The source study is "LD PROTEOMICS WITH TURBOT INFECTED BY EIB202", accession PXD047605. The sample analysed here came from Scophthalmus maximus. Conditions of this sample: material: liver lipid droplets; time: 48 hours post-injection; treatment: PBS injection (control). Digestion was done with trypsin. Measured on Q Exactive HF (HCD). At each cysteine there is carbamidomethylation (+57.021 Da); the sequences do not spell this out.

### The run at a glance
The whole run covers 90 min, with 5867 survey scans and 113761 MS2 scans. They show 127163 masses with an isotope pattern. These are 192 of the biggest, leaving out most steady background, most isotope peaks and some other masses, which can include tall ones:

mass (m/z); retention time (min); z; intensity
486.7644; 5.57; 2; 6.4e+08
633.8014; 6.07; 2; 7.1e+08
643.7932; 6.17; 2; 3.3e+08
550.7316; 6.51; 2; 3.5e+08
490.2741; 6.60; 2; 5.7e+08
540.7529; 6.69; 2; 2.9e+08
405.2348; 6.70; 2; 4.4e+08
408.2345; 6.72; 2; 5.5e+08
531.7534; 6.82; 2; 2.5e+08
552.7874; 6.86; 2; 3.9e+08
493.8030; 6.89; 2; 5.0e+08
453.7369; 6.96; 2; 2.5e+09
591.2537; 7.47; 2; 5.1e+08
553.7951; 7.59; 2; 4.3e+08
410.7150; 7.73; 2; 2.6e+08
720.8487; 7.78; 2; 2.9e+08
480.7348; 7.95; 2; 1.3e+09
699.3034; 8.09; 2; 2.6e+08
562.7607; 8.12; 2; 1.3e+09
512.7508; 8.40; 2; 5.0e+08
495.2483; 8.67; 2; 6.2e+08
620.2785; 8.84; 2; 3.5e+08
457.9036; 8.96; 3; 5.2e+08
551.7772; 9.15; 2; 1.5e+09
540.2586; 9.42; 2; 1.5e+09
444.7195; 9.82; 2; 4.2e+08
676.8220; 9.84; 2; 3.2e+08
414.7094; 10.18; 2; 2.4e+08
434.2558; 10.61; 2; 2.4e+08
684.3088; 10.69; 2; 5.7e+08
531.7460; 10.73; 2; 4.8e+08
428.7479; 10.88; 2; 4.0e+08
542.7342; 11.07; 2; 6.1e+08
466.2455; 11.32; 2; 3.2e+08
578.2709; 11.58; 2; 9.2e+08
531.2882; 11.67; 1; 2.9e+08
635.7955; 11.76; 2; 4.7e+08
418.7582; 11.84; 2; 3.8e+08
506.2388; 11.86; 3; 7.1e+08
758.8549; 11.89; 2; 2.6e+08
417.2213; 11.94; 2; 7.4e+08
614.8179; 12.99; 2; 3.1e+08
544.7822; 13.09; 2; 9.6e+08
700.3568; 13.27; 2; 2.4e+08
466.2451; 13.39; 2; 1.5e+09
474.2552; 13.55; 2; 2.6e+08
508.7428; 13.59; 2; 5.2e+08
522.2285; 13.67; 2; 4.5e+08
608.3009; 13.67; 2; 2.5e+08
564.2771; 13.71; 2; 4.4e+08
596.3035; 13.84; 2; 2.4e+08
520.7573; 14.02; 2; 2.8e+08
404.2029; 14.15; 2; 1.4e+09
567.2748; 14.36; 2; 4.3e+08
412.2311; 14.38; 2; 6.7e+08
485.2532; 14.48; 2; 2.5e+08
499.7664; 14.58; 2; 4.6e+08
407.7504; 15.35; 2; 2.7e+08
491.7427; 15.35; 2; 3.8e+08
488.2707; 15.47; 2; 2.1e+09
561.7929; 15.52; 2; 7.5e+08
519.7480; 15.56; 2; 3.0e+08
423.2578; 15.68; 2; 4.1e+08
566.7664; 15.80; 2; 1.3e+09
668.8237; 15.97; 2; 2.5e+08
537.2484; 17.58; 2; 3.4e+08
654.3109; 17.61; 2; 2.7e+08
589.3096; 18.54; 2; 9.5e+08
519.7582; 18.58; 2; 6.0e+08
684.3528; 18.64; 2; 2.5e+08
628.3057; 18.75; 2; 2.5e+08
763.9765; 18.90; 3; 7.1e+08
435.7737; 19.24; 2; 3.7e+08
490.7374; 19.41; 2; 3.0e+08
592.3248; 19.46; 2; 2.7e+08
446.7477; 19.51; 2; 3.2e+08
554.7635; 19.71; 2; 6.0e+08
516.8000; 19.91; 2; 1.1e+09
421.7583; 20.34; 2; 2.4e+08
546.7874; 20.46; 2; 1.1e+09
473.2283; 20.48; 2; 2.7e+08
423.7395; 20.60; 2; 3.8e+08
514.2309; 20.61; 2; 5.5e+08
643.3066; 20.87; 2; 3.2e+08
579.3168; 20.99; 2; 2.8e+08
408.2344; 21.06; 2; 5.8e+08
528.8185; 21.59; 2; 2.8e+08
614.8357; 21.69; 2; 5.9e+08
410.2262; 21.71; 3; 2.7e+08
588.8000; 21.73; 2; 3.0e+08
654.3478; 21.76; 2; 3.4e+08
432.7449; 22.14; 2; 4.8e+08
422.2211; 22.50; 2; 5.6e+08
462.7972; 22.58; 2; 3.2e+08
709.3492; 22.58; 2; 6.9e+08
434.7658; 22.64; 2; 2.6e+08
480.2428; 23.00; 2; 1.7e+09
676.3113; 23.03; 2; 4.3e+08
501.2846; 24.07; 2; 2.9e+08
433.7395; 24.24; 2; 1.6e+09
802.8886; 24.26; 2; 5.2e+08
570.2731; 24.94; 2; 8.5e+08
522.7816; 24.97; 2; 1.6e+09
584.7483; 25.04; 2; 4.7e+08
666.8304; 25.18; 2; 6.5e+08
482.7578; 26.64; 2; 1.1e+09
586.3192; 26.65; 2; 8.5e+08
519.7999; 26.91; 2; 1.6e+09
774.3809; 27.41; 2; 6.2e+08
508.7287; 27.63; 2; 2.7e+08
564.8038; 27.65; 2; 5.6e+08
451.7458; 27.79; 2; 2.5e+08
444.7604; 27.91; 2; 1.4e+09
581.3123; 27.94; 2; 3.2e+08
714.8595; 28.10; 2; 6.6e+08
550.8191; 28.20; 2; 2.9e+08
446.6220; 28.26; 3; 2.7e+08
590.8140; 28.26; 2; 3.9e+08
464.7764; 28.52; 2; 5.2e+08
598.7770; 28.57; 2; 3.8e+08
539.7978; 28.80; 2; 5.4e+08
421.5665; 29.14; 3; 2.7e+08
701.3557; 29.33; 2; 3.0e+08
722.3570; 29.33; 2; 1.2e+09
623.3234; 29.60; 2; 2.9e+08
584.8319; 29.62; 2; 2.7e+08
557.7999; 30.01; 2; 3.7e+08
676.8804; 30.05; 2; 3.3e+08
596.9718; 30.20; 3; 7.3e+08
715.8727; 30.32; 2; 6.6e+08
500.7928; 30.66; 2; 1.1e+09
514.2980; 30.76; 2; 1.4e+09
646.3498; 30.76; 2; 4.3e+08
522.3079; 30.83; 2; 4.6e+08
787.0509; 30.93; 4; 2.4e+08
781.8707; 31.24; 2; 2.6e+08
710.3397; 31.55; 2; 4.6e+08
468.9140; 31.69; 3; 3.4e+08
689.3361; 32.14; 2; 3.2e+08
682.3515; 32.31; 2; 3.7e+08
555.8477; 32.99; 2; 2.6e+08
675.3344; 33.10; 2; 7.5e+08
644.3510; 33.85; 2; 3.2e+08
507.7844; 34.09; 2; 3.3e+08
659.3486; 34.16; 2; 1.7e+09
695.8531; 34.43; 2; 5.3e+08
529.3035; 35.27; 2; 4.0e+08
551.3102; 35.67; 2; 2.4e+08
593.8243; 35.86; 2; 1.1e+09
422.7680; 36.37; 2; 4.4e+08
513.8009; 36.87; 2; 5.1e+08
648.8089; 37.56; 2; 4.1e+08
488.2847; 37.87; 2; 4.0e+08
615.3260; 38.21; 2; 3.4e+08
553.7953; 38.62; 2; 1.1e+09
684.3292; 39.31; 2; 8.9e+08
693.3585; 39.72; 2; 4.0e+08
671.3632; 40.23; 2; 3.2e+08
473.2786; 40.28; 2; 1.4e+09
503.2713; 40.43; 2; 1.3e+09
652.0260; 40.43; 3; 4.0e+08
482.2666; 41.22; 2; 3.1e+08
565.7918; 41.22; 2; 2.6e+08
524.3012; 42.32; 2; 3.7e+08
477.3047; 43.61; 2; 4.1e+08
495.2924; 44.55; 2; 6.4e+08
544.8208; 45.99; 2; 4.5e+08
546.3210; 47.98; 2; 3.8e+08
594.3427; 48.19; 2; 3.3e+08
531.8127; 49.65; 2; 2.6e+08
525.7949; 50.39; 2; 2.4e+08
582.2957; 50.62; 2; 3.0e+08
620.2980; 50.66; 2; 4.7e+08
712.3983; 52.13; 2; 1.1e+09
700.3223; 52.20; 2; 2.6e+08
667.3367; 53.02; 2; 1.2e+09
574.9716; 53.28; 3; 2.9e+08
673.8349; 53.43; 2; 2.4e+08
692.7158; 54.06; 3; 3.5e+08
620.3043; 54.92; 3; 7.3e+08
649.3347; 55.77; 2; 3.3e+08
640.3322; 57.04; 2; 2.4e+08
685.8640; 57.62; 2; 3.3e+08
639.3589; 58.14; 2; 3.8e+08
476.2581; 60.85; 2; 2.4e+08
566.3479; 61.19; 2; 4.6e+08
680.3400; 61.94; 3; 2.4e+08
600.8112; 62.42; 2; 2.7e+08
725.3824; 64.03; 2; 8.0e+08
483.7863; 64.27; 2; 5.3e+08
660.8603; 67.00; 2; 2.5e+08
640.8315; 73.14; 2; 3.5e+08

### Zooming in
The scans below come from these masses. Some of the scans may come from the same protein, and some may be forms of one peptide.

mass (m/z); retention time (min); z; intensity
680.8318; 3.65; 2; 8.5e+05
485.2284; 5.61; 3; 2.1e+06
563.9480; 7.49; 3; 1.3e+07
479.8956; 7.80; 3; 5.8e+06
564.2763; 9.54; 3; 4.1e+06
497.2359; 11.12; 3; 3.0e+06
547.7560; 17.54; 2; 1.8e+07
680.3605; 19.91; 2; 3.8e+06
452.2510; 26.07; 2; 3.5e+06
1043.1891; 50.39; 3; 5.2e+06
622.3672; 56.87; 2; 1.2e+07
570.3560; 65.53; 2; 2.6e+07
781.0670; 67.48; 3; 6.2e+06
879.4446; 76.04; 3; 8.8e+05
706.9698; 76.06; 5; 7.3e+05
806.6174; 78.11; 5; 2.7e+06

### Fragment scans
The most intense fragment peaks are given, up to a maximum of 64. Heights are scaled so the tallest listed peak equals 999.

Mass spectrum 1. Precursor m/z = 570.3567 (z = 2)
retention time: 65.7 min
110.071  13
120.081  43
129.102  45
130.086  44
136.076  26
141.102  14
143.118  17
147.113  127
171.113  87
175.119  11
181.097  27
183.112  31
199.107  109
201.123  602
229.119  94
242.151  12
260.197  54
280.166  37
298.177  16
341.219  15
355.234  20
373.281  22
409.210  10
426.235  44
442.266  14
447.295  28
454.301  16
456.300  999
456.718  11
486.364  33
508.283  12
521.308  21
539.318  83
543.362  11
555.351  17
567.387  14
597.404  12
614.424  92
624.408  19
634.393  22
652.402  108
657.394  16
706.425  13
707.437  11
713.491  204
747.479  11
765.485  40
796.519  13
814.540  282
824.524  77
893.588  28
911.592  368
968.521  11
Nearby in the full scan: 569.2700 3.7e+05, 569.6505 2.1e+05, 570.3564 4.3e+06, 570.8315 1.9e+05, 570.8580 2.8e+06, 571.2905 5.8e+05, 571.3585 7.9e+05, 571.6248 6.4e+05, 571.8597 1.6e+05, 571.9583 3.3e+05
Potential peptides:
- DLPTVQLLIK - 0.99
Ion assignments: 129.102 y1-H2O, 130.086 y1-NH3, 147.113 y1, 171.113 int. PT-CO, 181.097 int. PT-H2O, 199.107 int. PT, 201.123 a2, 229.119 b2, 242.151 int. QL, 260.197 y2, 298.177 a3, 341.219 int. VQL, 355.234 int. QLL, 373.281 y3, 409.210 b4-H2O, 426.235 int. PTVQ, 442.266 int. TVQL, 447.295 y8-H2O(2+), 454.301 int. VQLL, 456.300 y8(2+), 486.364 y4, 539.318 int. PTVQL, 614.424 y5, 652.402 int. PTVQLL, 713.491 y6, 814.540 y7, 893.588 y8-H2O, 911.592 y8

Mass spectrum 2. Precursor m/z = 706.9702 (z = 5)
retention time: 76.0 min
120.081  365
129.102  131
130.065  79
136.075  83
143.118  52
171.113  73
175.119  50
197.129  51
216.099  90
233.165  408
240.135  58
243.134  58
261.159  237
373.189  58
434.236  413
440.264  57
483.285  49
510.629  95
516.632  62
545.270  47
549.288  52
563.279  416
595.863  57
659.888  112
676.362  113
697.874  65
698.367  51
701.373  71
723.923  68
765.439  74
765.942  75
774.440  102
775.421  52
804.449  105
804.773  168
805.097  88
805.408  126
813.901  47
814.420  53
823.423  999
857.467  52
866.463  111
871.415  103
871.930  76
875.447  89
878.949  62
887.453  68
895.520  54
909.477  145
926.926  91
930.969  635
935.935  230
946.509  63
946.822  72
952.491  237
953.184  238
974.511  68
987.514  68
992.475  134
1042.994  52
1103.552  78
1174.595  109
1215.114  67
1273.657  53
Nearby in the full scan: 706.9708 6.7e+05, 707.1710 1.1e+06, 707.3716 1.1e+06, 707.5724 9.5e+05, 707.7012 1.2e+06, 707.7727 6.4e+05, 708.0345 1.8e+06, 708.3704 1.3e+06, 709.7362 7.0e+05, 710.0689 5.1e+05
Potential peptides:
- VAEKPELKPVVQQTLEDLQHQWEELEGTTR - 0.99
Ion assignments: 143.118 a2, 171.113 b2, 175.119 y1, 434.236 y4, 440.264 b12(3+), 516.632 b14(3+), 545.270 y5-H2O, 563.279 y5, 595.863 b11(2+), 659.888 b12(2+), 676.362 y6, 723.923 b13(2+), 765.439 b14-H2O(2+), 765.942 b14-NH3(2+), 774.440 b14(2+), 804.449 b21(3+), 805.408 y7, 813.901 y13(2+), 866.463 b22(3+), 871.415 y14(2+), 895.520 b8, 909.477 b23(3+), 926.926 y15-H2O(2+), 935.935 y15(2+), 952.491 b24(3+), 992.475 y16(2+), 1042.994 y17(2+)

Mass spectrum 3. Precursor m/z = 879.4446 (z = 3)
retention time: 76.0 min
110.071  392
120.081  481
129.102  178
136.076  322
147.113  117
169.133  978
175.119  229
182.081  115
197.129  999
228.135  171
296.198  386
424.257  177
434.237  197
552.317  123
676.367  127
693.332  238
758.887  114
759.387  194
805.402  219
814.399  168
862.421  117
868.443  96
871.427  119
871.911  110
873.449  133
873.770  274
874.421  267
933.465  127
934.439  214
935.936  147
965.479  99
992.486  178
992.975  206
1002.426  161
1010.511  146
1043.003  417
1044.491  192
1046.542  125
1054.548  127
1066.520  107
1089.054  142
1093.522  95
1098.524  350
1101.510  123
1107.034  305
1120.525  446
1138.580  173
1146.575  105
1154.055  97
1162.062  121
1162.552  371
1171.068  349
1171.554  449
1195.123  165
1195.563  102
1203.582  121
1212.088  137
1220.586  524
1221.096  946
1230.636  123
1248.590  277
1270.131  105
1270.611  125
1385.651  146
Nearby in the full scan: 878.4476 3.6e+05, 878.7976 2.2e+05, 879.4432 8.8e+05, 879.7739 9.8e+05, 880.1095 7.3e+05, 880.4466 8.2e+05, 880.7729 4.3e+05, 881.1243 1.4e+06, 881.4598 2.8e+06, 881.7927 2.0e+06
Against scan 2, this peptide measures about 894.50 Da lighter. The peaks in common include that scan's y1, y4, y6, y7, y14(2+), y15(2+), y16(2+) and y17(2+).
Potential peptides:
- PVVQQTLEDLQHQWEELEGTTR - 0.90
Ion assignments: 110.071 imm H, 169.133 a2, 175.119 y1, 197.129 b2, 228.135 int. VQ, 296.198 b3, 424.257 b4, 434.237 y4, 552.317 b5, 676.367 y6, 693.332 y11(2+), 758.887 b13(2+), 759.387 b13(2+) isotope, 805.402 y7, 862.421 y14-H2O(2+), 871.427 y14(2+), 873.449 precursor-H2O(3+), 873.770 precursor-NH3(3+), 934.439 y8, 935.936 y15(2+), 992.486 y16(2+), 1010.511 b9, 1043.003 y17(2+), 1093.522 b18-NH3(2+), 1098.524 y18-NH3(2+), 1107.034 y18(2+), 1120.525 y9, 1162.062 y19-H2O(2+), 1162.552 y19-NH3(2+), 1171.068 y19(2+), 1212.088 y20-NH3(2+), 1220.586 y20(2+), 1221.096 y20(2+) isotope, 1248.590 y10, 1270.131 y21(2+), 1385.651 y11

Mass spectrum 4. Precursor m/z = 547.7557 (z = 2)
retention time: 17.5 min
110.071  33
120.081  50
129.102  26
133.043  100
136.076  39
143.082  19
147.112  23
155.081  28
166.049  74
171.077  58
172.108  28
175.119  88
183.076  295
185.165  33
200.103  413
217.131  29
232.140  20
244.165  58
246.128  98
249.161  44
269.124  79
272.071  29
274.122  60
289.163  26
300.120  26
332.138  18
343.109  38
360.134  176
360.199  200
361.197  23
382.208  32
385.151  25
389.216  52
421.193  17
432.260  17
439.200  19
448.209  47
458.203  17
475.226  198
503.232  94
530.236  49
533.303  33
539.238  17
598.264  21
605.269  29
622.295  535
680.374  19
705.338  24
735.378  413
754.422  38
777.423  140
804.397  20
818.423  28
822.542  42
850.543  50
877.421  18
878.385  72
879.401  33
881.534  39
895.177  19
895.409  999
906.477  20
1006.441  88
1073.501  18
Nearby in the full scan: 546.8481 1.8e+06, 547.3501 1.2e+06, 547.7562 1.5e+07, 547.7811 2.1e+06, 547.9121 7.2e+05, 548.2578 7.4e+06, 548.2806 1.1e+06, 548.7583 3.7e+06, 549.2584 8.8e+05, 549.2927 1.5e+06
Potential peptides:
- AQCLFDANR - 0.99
Ion assignments: 120.081 imm F, 133.043 imm C(cam), 172.108 a2, 175.119 y1, 183.076 b2-NH3, 200.103 b2, 246.128 int. CL-CO, 274.122 int. CL, 289.163 y2, 332.138 a3, 343.109 b3-NH3, 360.134 b3, 360.199 y3, 421.193 int. CLF, 439.200 y7-H2O(2+), 448.209 y7(2+), 458.203 y4-NH3, 475.226 y4, 503.232 y8-H2O(2+), 539.238 precursor-NH3(2+), 605.269 y5-NH3, 622.295 y5, 735.378 y6, 878.385 y7-NH3, 895.409 y7, 1006.441 y8-NH3

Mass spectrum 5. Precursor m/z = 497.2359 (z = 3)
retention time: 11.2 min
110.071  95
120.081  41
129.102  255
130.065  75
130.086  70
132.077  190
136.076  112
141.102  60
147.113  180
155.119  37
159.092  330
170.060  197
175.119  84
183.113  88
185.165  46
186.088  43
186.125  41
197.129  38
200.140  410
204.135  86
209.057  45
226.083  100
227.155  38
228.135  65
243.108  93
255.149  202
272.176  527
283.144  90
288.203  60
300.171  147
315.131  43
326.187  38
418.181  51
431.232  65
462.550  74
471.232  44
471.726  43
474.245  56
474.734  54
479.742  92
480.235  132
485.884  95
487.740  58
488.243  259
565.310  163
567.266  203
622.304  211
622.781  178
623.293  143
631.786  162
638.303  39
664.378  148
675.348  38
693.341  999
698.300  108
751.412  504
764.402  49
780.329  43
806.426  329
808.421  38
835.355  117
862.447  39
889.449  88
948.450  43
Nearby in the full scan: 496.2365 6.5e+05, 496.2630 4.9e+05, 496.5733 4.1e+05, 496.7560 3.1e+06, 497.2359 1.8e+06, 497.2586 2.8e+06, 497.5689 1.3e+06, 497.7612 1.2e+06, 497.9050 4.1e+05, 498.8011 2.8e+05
Potential peptides:
- NLEGQLHSDEYGK - 0.99
Ion assignments: 110.071 imm H, 129.102 y1-H2O, 130.086 y1-NH3, 136.076 imm Y, 147.113 y1, 186.125 y2-H2O, 200.140 a2, 204.135 y2, 228.135 b2, 315.131 int. EGQ, 418.181 y7(2+), 567.266 y10(2+), 622.781 y11-H2O(2+), 631.786 y11(2+), 698.300 y6, 835.355 y7, 948.450 y8

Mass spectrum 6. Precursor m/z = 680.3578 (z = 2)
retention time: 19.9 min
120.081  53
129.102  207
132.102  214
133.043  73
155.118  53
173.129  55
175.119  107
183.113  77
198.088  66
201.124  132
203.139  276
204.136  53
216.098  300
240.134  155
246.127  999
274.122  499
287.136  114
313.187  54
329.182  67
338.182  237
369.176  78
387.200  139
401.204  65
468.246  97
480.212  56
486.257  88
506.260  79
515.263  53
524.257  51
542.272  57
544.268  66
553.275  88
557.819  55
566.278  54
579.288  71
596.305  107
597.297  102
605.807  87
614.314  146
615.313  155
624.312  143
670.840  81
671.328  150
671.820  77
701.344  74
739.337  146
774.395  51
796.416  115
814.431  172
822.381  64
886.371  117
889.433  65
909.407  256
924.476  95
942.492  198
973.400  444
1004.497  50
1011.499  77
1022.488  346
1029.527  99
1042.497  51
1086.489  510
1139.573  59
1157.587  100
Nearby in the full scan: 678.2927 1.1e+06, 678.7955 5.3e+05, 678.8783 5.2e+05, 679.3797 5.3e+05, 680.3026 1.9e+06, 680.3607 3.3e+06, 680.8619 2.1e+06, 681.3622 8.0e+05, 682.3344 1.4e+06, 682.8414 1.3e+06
Potential peptides:
- EKEVQSLQSQAL - 0.99
Ion assignments: 132.102 y1, 203.139 y2, 240.134 b2-H2O, 287.136 int. SQA, 313.187 y3-H2O, 329.182 int. QSL, 369.176 b3-H2O, 401.204 y4-NH3, 468.246 b4-H2O, 486.257 b4, 506.260 b9-H2O(2+), 515.263 b9(2+), 579.288 b10(2+), 596.305 b5-H2O, 597.297 b5-NH3, 605.807 b11-H2O(2+), 614.314 b5, 701.344 b6, 796.416 b7-H2O, 814.431 b7, 924.476 b8-H2O, 942.492 b8, 1011.499 b9-H2O, 1029.527 b9, 1139.573 b10-H2O, 1157.587 b10

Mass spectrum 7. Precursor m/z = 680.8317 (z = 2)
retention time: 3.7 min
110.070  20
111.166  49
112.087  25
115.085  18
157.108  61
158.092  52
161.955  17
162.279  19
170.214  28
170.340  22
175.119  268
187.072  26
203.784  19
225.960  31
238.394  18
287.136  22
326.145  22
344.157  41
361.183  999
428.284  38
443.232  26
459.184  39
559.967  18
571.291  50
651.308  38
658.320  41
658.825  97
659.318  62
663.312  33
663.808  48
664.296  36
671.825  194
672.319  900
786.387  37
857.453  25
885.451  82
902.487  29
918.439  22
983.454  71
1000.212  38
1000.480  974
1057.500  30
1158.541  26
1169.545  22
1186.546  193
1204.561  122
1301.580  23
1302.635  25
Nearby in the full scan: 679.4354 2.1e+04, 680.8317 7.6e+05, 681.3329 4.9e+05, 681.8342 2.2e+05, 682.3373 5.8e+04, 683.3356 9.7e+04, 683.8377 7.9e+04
Potential peptides:
- RGQTQSQVDGER - 0.99
Ion assignments: 112.087 imm R-NH3, 157.108 y1-H2O, 158.092 y1-NH3, 175.119 y1, 187.072 int. GE, 287.136 y2-NH3, 344.157 y3-NH3, 361.183 y3, 443.232 b4, 459.184 y4-NH3, 571.291 b5, 658.320 b6, 671.825 precursor-H2O(2+), 672.319 precursor-NH3(2+), 786.387 b7, 857.453 a8, 885.451 b8, 918.439 y8, 983.454 b9-NH3, 1000.480 b9, 1057.500 b10, 1158.541 a11, 1186.546 b11, 1204.561 y11

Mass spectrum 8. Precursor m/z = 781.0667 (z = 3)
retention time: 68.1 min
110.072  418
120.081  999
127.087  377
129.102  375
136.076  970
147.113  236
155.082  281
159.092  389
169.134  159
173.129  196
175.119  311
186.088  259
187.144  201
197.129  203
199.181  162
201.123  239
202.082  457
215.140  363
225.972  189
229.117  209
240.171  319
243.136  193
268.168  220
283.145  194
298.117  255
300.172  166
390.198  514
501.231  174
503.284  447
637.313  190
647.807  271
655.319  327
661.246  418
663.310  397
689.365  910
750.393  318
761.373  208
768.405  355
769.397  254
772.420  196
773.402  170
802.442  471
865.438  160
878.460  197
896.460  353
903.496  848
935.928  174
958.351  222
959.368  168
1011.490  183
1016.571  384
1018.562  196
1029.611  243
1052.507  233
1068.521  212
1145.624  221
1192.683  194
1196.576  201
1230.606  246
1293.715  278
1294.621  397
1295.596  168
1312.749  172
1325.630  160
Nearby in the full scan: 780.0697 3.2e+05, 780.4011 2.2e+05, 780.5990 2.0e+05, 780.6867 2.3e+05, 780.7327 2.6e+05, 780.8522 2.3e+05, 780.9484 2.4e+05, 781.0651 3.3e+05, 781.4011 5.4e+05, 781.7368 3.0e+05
Potential peptides:
- ELQHFLQDGQELTLWINEK - 0.99
Ion assignments: 110.072 imm H, 120.081 imm F, 129.102 y1-H2O, 147.113 y1, 159.092 imm W, 186.088 int. GQ, 215.140 a2, 243.136 b2, 300.172 int. LW, 390.198 y3, 503.284 y4, 637.313 b5-H2O, 655.319 b5, 663.310 b11(2+), 689.365 y5, 750.393 b6-H2O, 761.373 b13-H2O(2+), 768.405 b6, 802.442 y6, 878.460 b7-H2O, 896.460 b7, 903.496 y7, 1011.490 b8, 1016.571 y8, 1068.521 b9, 1145.624 y9, 1196.576 b10, 1325.630 b11

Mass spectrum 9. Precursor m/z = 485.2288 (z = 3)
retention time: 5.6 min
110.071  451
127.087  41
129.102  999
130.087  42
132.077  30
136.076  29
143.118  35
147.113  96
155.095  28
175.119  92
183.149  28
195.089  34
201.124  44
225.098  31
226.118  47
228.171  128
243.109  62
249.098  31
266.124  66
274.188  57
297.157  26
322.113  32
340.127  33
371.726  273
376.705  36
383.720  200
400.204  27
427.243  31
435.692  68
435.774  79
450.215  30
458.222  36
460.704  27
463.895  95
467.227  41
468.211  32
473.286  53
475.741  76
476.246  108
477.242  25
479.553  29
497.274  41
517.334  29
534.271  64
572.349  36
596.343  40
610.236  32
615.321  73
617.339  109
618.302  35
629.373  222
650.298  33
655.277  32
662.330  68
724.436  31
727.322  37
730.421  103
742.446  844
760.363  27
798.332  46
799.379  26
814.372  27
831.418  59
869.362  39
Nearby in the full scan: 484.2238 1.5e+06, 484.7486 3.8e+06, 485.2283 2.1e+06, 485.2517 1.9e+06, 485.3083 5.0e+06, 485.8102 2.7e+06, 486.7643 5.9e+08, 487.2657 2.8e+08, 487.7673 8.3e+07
Potential peptides:
- HQM(ox)LEHQMEVR - 0.99
Ion assignments: 110.071 imm H, 175.119 y1, 249.098 b2-NH3, 266.124 b2, 274.188 y2, 460.704 b7(2+), 463.895 precursor-CH4SO(3+), 479.553 precursor-NH3(3+), 534.271 y4, 650.298 y10-NH3(2+), 655.277 b5, 662.330 y5, 799.379 y6
Probable second peptide in the scan: DSHGVAQVR (2+), giving 340.127 b3, 473.286 y4, 572.349 y5, 629.373 y6

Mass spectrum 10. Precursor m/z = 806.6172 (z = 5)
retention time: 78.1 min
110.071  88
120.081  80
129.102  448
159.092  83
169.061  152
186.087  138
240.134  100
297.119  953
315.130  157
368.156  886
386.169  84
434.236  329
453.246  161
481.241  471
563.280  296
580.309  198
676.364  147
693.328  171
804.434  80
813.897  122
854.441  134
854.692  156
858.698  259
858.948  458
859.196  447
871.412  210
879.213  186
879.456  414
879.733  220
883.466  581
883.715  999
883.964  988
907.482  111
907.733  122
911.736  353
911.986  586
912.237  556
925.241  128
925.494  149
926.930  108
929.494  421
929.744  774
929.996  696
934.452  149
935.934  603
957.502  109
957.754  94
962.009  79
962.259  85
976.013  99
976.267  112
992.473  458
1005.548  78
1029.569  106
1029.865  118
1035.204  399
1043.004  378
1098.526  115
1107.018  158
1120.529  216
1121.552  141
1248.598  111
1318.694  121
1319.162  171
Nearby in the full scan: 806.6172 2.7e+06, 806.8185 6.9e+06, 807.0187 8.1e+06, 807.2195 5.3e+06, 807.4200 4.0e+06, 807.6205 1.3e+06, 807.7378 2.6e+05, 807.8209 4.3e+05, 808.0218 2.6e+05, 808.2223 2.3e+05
Relative to scan 2, this peptide measures about 498.24 Da heavier. Recurring here: that scan's y4, y5, y6, y13(2+), y14(2+), y15(2+), y16(2+) and y17(2+).
Potential peptides:
- EGQALVAEKPELKPVVQQTLEDLQHQWEELEGTTR - 0.90
Ion assignments: 110.071 imm H, 159.092 imm W, 169.061 b2-H2O, 297.119 b3-H2O, 315.130 b3, 368.156 b4-H2O, 386.169 b4, 434.236 y4, 481.241 b5-H2O, 563.280 y5, 580.309 b6-H2O, 676.364 y6, 693.328 y11(2+), 813.897 y13(2+), 871.412 y14(2+), 926.930 y15-H2O(2+), 934.452 y8, 935.934 y15(2+), 992.473 y16(2+), 1005.548 b10-H2O, 1035.204 y26(3+), 1043.004 y17(2+), 1098.526 y18-NH3(2+), 1107.018 y18(2+), 1120.529 y9, 1248.598 y10

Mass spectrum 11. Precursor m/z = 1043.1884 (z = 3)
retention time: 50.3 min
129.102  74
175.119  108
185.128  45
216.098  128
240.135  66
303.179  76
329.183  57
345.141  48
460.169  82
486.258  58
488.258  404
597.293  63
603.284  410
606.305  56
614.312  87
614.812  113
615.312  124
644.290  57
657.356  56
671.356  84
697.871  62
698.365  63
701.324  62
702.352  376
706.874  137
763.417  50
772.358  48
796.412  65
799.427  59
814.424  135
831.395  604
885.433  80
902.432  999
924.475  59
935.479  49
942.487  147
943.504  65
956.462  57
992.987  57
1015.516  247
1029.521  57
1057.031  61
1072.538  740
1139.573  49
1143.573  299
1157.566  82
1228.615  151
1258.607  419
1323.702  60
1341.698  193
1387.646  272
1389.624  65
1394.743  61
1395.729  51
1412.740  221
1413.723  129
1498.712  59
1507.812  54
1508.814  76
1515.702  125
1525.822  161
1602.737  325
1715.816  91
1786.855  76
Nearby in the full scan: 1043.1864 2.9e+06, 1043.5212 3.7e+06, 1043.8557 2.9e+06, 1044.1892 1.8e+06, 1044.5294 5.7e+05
Relative to scan 6, the neutral mass is about 1767.84 Da heavier. Recurring here: scan 6's b4, b5, b7, b8, b9 and b10.
Potential peptides:
- EKEVQSLQSQALALSQEDAGLAEVDGQQR - 0.99
Ion assignments: 175.119 y1, 185.128 int. AL, 216.098 int. QS, 240.135 b2-H2O, 303.179 y2, 329.183 int. QSL, 345.141 int. SQE, 460.169 int. SQED, 486.258 b4, 488.258 y4, 597.293 b5-NH3, 603.284 y5, 606.305 b11-NH3(2+), 614.312 b5, 614.812 b11(2+), 615.312 b11(2+) isotope, 671.356 b12(2+), 697.871 b13-H2O(2+), 698.365 b13-NH3(2+), 702.352 y6, 706.874 b13(2+), 763.417 b14(2+), 796.412 b7-H2O, 814.424 b7, 831.395 y7, 902.432 y8, 924.475 b8-H2O, 935.479 b17(2+), 942.487 b8, 992.987 b18(2+), 1015.516 y9, 1029.521 b9, 1057.031 b20(2+), 1072.538 y10, 1139.573 b10-H2O, 1143.573 y11, 1157.566 b10, 1228.615 b11, 1258.607 y12, 1323.702 b12-H2O, 1341.698 b12, 1387.646 y13, 1394.743 b13-H2O, 1412.740 b13, 1507.812 b14-H2O, 1508.814 b14-H2O isotope, 1515.702 y14, 1525.822 b14, 1602.737 y15, 1715.816 y16, 1786.855 y17

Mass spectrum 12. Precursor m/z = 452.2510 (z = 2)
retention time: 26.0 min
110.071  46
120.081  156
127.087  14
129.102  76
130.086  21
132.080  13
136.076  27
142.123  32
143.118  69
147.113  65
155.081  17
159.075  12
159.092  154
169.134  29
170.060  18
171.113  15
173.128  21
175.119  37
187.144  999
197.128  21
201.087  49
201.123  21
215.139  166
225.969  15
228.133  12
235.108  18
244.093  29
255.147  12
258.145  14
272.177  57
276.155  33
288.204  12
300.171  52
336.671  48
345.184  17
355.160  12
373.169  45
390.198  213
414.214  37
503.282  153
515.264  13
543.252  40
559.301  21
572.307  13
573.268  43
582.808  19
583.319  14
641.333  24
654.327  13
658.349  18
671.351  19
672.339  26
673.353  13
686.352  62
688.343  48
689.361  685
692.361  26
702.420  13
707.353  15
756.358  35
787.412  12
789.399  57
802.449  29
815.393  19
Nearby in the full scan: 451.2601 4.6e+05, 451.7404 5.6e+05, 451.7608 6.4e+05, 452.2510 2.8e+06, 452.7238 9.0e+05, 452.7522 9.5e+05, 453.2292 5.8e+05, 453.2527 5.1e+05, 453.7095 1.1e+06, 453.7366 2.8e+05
Against scan 8, the neutral mass is about 1437.69 Da lighter. Shared peaks include scan 8's y1, y3, y4, y5 and y6.
Potential peptides:
- TLWINEK - 0.99
Ion assignments: 129.102 y1-H2O, 130.086 y1-NH3, 147.113 y1, 159.092 imm W, 187.144 a2, 197.128 b2-H2O, 215.139 b2, 228.133 int. IN, 244.093 int. NE, 258.145 y2-H2O, 272.177 int. LW-CO, 276.155 y2, 300.171 int. LW, 336.671 y5-NH3(2+), 345.184 y5(2+), 373.169 y3-NH3, 390.198 y3, 414.214 int. WIN, 503.282 y4, 543.252 int. WINE, 671.351 y5-H2O, 672.339 y5-NH3, 689.361 y5, 802.449 y6

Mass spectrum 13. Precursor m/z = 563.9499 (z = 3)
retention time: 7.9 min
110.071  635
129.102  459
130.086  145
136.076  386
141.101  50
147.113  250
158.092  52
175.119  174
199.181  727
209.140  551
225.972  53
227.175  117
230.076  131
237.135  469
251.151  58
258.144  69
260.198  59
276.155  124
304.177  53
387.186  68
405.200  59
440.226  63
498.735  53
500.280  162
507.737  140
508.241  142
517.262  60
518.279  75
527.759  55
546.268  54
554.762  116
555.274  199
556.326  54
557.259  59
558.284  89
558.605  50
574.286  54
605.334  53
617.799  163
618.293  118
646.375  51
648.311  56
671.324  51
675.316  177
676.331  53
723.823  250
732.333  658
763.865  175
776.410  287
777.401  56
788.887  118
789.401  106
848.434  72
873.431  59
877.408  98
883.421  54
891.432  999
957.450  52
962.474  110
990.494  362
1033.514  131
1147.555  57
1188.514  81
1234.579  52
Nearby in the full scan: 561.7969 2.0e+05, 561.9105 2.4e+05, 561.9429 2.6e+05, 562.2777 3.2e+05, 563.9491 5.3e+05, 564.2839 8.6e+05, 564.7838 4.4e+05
Potential peptides:
- LINDSNANSDKIEEK - 0.99
Ion assignments: 129.102 y1-H2O, 130.086 y1-NH3, 147.113 y1, 199.181 a2, 227.175 b2, 258.144 y2-H2O, 276.155 y2, 387.186 y3-H2O, 405.200 y3, 517.262 y9(2+), 518.279 y4, 574.286 y10(2+), 617.799 y11(2+), 646.375 y5, 675.316 y12(2+), 723.823 y13-NH3(2+), 732.333 y13(2+), 848.434 y7, 962.474 y8, 1033.514 y9, 1147.555 y10, 1234.579 y11

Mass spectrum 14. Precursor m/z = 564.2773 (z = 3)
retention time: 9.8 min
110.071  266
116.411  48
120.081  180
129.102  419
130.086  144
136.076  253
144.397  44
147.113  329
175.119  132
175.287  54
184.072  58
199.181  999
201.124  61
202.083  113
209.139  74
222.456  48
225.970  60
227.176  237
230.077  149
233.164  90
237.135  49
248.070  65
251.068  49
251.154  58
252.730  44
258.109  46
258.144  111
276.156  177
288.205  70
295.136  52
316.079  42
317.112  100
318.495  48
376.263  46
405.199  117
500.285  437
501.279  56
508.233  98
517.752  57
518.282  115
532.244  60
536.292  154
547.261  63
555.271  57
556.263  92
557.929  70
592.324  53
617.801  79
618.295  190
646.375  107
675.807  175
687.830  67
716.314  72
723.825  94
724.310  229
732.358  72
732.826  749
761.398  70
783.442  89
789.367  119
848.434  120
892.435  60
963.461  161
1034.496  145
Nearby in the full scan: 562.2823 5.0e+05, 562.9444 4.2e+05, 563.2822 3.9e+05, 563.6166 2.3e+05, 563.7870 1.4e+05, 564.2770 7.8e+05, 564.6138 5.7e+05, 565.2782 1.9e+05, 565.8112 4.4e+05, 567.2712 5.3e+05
Relative to scan 13, this peptide measures about 0.98 Da heavier. Shared peaks include scan 13's b2, y1, y2, y3, y4, y5 and y7. Shifted by that mass, divided by the ion's charge: scan 13's y8 to 963.461, y9 to 1034.496, y9(2+) to 517.752, y11(2+) to 618.295, y12(2+) to 675.807.
Potential peptides:
- LINDSNAN(deam)SDKIEEK - 0.99
Ion assignments: 129.102 y1-H2O, 130.086 y1-NH3, 147.113 y1, 184.072 int. SN-H2O, 199.181 a2, 202.083 int. SN, 227.176 b2, 230.077 int. ND, 258.144 y2-H2O, 276.156 y2, 405.199 y3, 517.752 y9(2+), 518.282 y4, 618.295 y11(2+), 646.375 y5, 675.807 y12(2+), 723.825 y13-H2O(2+), 724.310 y13-NH3(2+), 732.826 y13(2+), 761.398 y6, 789.367 y14(2+), 848.434 y7, 963.461 y8, 1034.496 y9

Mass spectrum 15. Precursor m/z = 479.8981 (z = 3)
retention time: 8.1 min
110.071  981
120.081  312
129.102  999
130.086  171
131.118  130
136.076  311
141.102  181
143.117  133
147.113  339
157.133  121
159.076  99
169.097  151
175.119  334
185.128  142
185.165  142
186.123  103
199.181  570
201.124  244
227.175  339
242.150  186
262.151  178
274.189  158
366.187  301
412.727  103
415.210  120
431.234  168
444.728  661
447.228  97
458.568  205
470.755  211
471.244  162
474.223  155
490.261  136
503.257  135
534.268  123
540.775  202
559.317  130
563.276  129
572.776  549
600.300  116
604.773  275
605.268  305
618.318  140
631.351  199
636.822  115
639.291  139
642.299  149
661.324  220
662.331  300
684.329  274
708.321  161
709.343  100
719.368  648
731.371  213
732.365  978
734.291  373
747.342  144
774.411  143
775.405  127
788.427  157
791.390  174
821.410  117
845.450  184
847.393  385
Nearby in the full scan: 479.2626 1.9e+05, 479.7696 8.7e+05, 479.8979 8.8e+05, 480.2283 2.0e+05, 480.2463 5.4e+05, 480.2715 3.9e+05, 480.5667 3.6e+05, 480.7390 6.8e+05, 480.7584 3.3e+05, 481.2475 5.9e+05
Compared with scan 9, the neutral mass is about 15.99 Da lighter. Shared peaks include that scan's y1, y2, y4 and y5. Shifted by that mass: scan 9's b5 to 639.291.
Potential peptides:
- HQMLEHQMEVR - 0.60
- KTSKGGCSEGPSSR - 0.15
The evidence is split between these peptides.
Ion assignments (best match): 110.071 imm H, 175.119 y1, 274.189 y2, 474.223 precursor-NH3(3+), 534.268 y4, 639.291 b5, 642.299 y10-NH3(2+), 662.331 y5

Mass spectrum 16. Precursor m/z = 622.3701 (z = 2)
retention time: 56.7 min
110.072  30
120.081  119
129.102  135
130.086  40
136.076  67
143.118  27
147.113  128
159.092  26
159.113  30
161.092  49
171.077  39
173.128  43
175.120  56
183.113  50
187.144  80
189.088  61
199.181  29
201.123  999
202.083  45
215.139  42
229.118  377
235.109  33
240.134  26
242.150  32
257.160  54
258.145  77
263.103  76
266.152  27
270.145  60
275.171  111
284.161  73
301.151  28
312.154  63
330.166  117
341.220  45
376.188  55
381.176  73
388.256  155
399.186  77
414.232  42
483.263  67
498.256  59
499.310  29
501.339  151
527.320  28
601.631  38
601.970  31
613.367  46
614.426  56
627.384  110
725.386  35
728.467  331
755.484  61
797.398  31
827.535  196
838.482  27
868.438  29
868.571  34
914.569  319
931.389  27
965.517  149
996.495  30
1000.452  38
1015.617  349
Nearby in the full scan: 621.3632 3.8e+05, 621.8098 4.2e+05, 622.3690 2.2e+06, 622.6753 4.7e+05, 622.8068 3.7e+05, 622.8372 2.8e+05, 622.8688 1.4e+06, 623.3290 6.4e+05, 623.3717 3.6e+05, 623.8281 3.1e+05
Potential peptides:
- DLTSVNILLQK - 0.90
Ion assignments: 129.102 y1-H2O, 130.086 y1-NH3, 147.113 y1, 161.092 int. TS-CO, 171.077 int. TS-H2O, 187.144 int. LT-CO, 189.088 int. TS, 201.123 a2, 215.139 int. LT, 229.118 b2, 242.150 int. LQ, 257.160 y2-H2O, 258.145 y2-NH3, 275.171 y2, 301.151 int. SVN, 312.154 b3-H2O, 330.166 b3, 341.220 int. NIL, 388.256 y3, 399.186 b4-H2O, 414.232 int. SVNI, 498.256 b5-H2O, 499.310 y9-H2O(2+), 501.339 y4, 613.367 precursor-H2O(2+), 614.426 y5, 725.386 b7-H2O, 728.467 y6, 827.535 y7, 914.569 y8, 1015.617 y9

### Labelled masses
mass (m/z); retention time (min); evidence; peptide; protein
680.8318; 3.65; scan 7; RGQTQSQVDGER; Spectrin beta chain (A0A6A4T577)
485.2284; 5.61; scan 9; HQM(ox)LEHQMEVR; Spectrin beta chain (A0A6A4T577)
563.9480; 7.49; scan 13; LINDSNANSDKIEEK; Spectrin beta chain (A0A6A4T577)
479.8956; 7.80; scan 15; HQMLEHQMEVR (uncertain); Spectrin beta chain (A0A6A4T577), if the peptide is right
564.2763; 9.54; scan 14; LINDSNAN(deam)SDKIEEK; Spectrin beta chain (A0A6A4T577)
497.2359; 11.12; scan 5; NLEGQLHSDEYGK; Spectrin beta chain (A0A6A4T577)
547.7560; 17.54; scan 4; AQCLFDANR; Spectrin beta chain (A0A6A4T577)
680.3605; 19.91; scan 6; EKEVQSLQSQAL; Spectrin beta chain (A0A6A4T577)
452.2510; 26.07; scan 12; TLWINEK; Spectrin beta chain (A0A6A4T577)
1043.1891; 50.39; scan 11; EKEVQSLQSQALALSQEDAGLAEVDGQQR; Spectrin beta chain (A0A6A4T577)
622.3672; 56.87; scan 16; DLTSVNILLQK; Spectrin beta chain (A0A6A4T577)
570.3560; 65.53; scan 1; DLPTVQLLIK; Spectrin beta chain (A0A6A4T577)
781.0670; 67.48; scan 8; ELQHFLQDGQELTLWINEK; Spectrin beta chain (A0A6A4T577)
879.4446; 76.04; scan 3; PVVQQTLEDLQHQWEELEGTTR; Spectrin beta chain (A0A6A4T577)
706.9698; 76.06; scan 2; VAEKPELKPVVQQTLEDLQHQWEELEGTTR; Spectrin beta chain (A0A6A4T577)
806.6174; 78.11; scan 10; EGQALVAEKPELKPVVQQTLEDLQHQWEELEGTTR; Spectrin beta chain (A0A6A4T577)

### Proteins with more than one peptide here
- Scans 1, 2, 3, 4, 5, 6, 7, 8, 9, 10, 11, 12, 13, 14 and 16: 14 peptides of Spectrin beta chain (F2P81_008765, A0A6A4T577). These scans cover residues 1296-1310, 1337-1355, 1397-1431, 1434-1442, 1459-1522, 1577-1586 and 1608-1619 of its 2411 residues. Scan 15 may belong here too.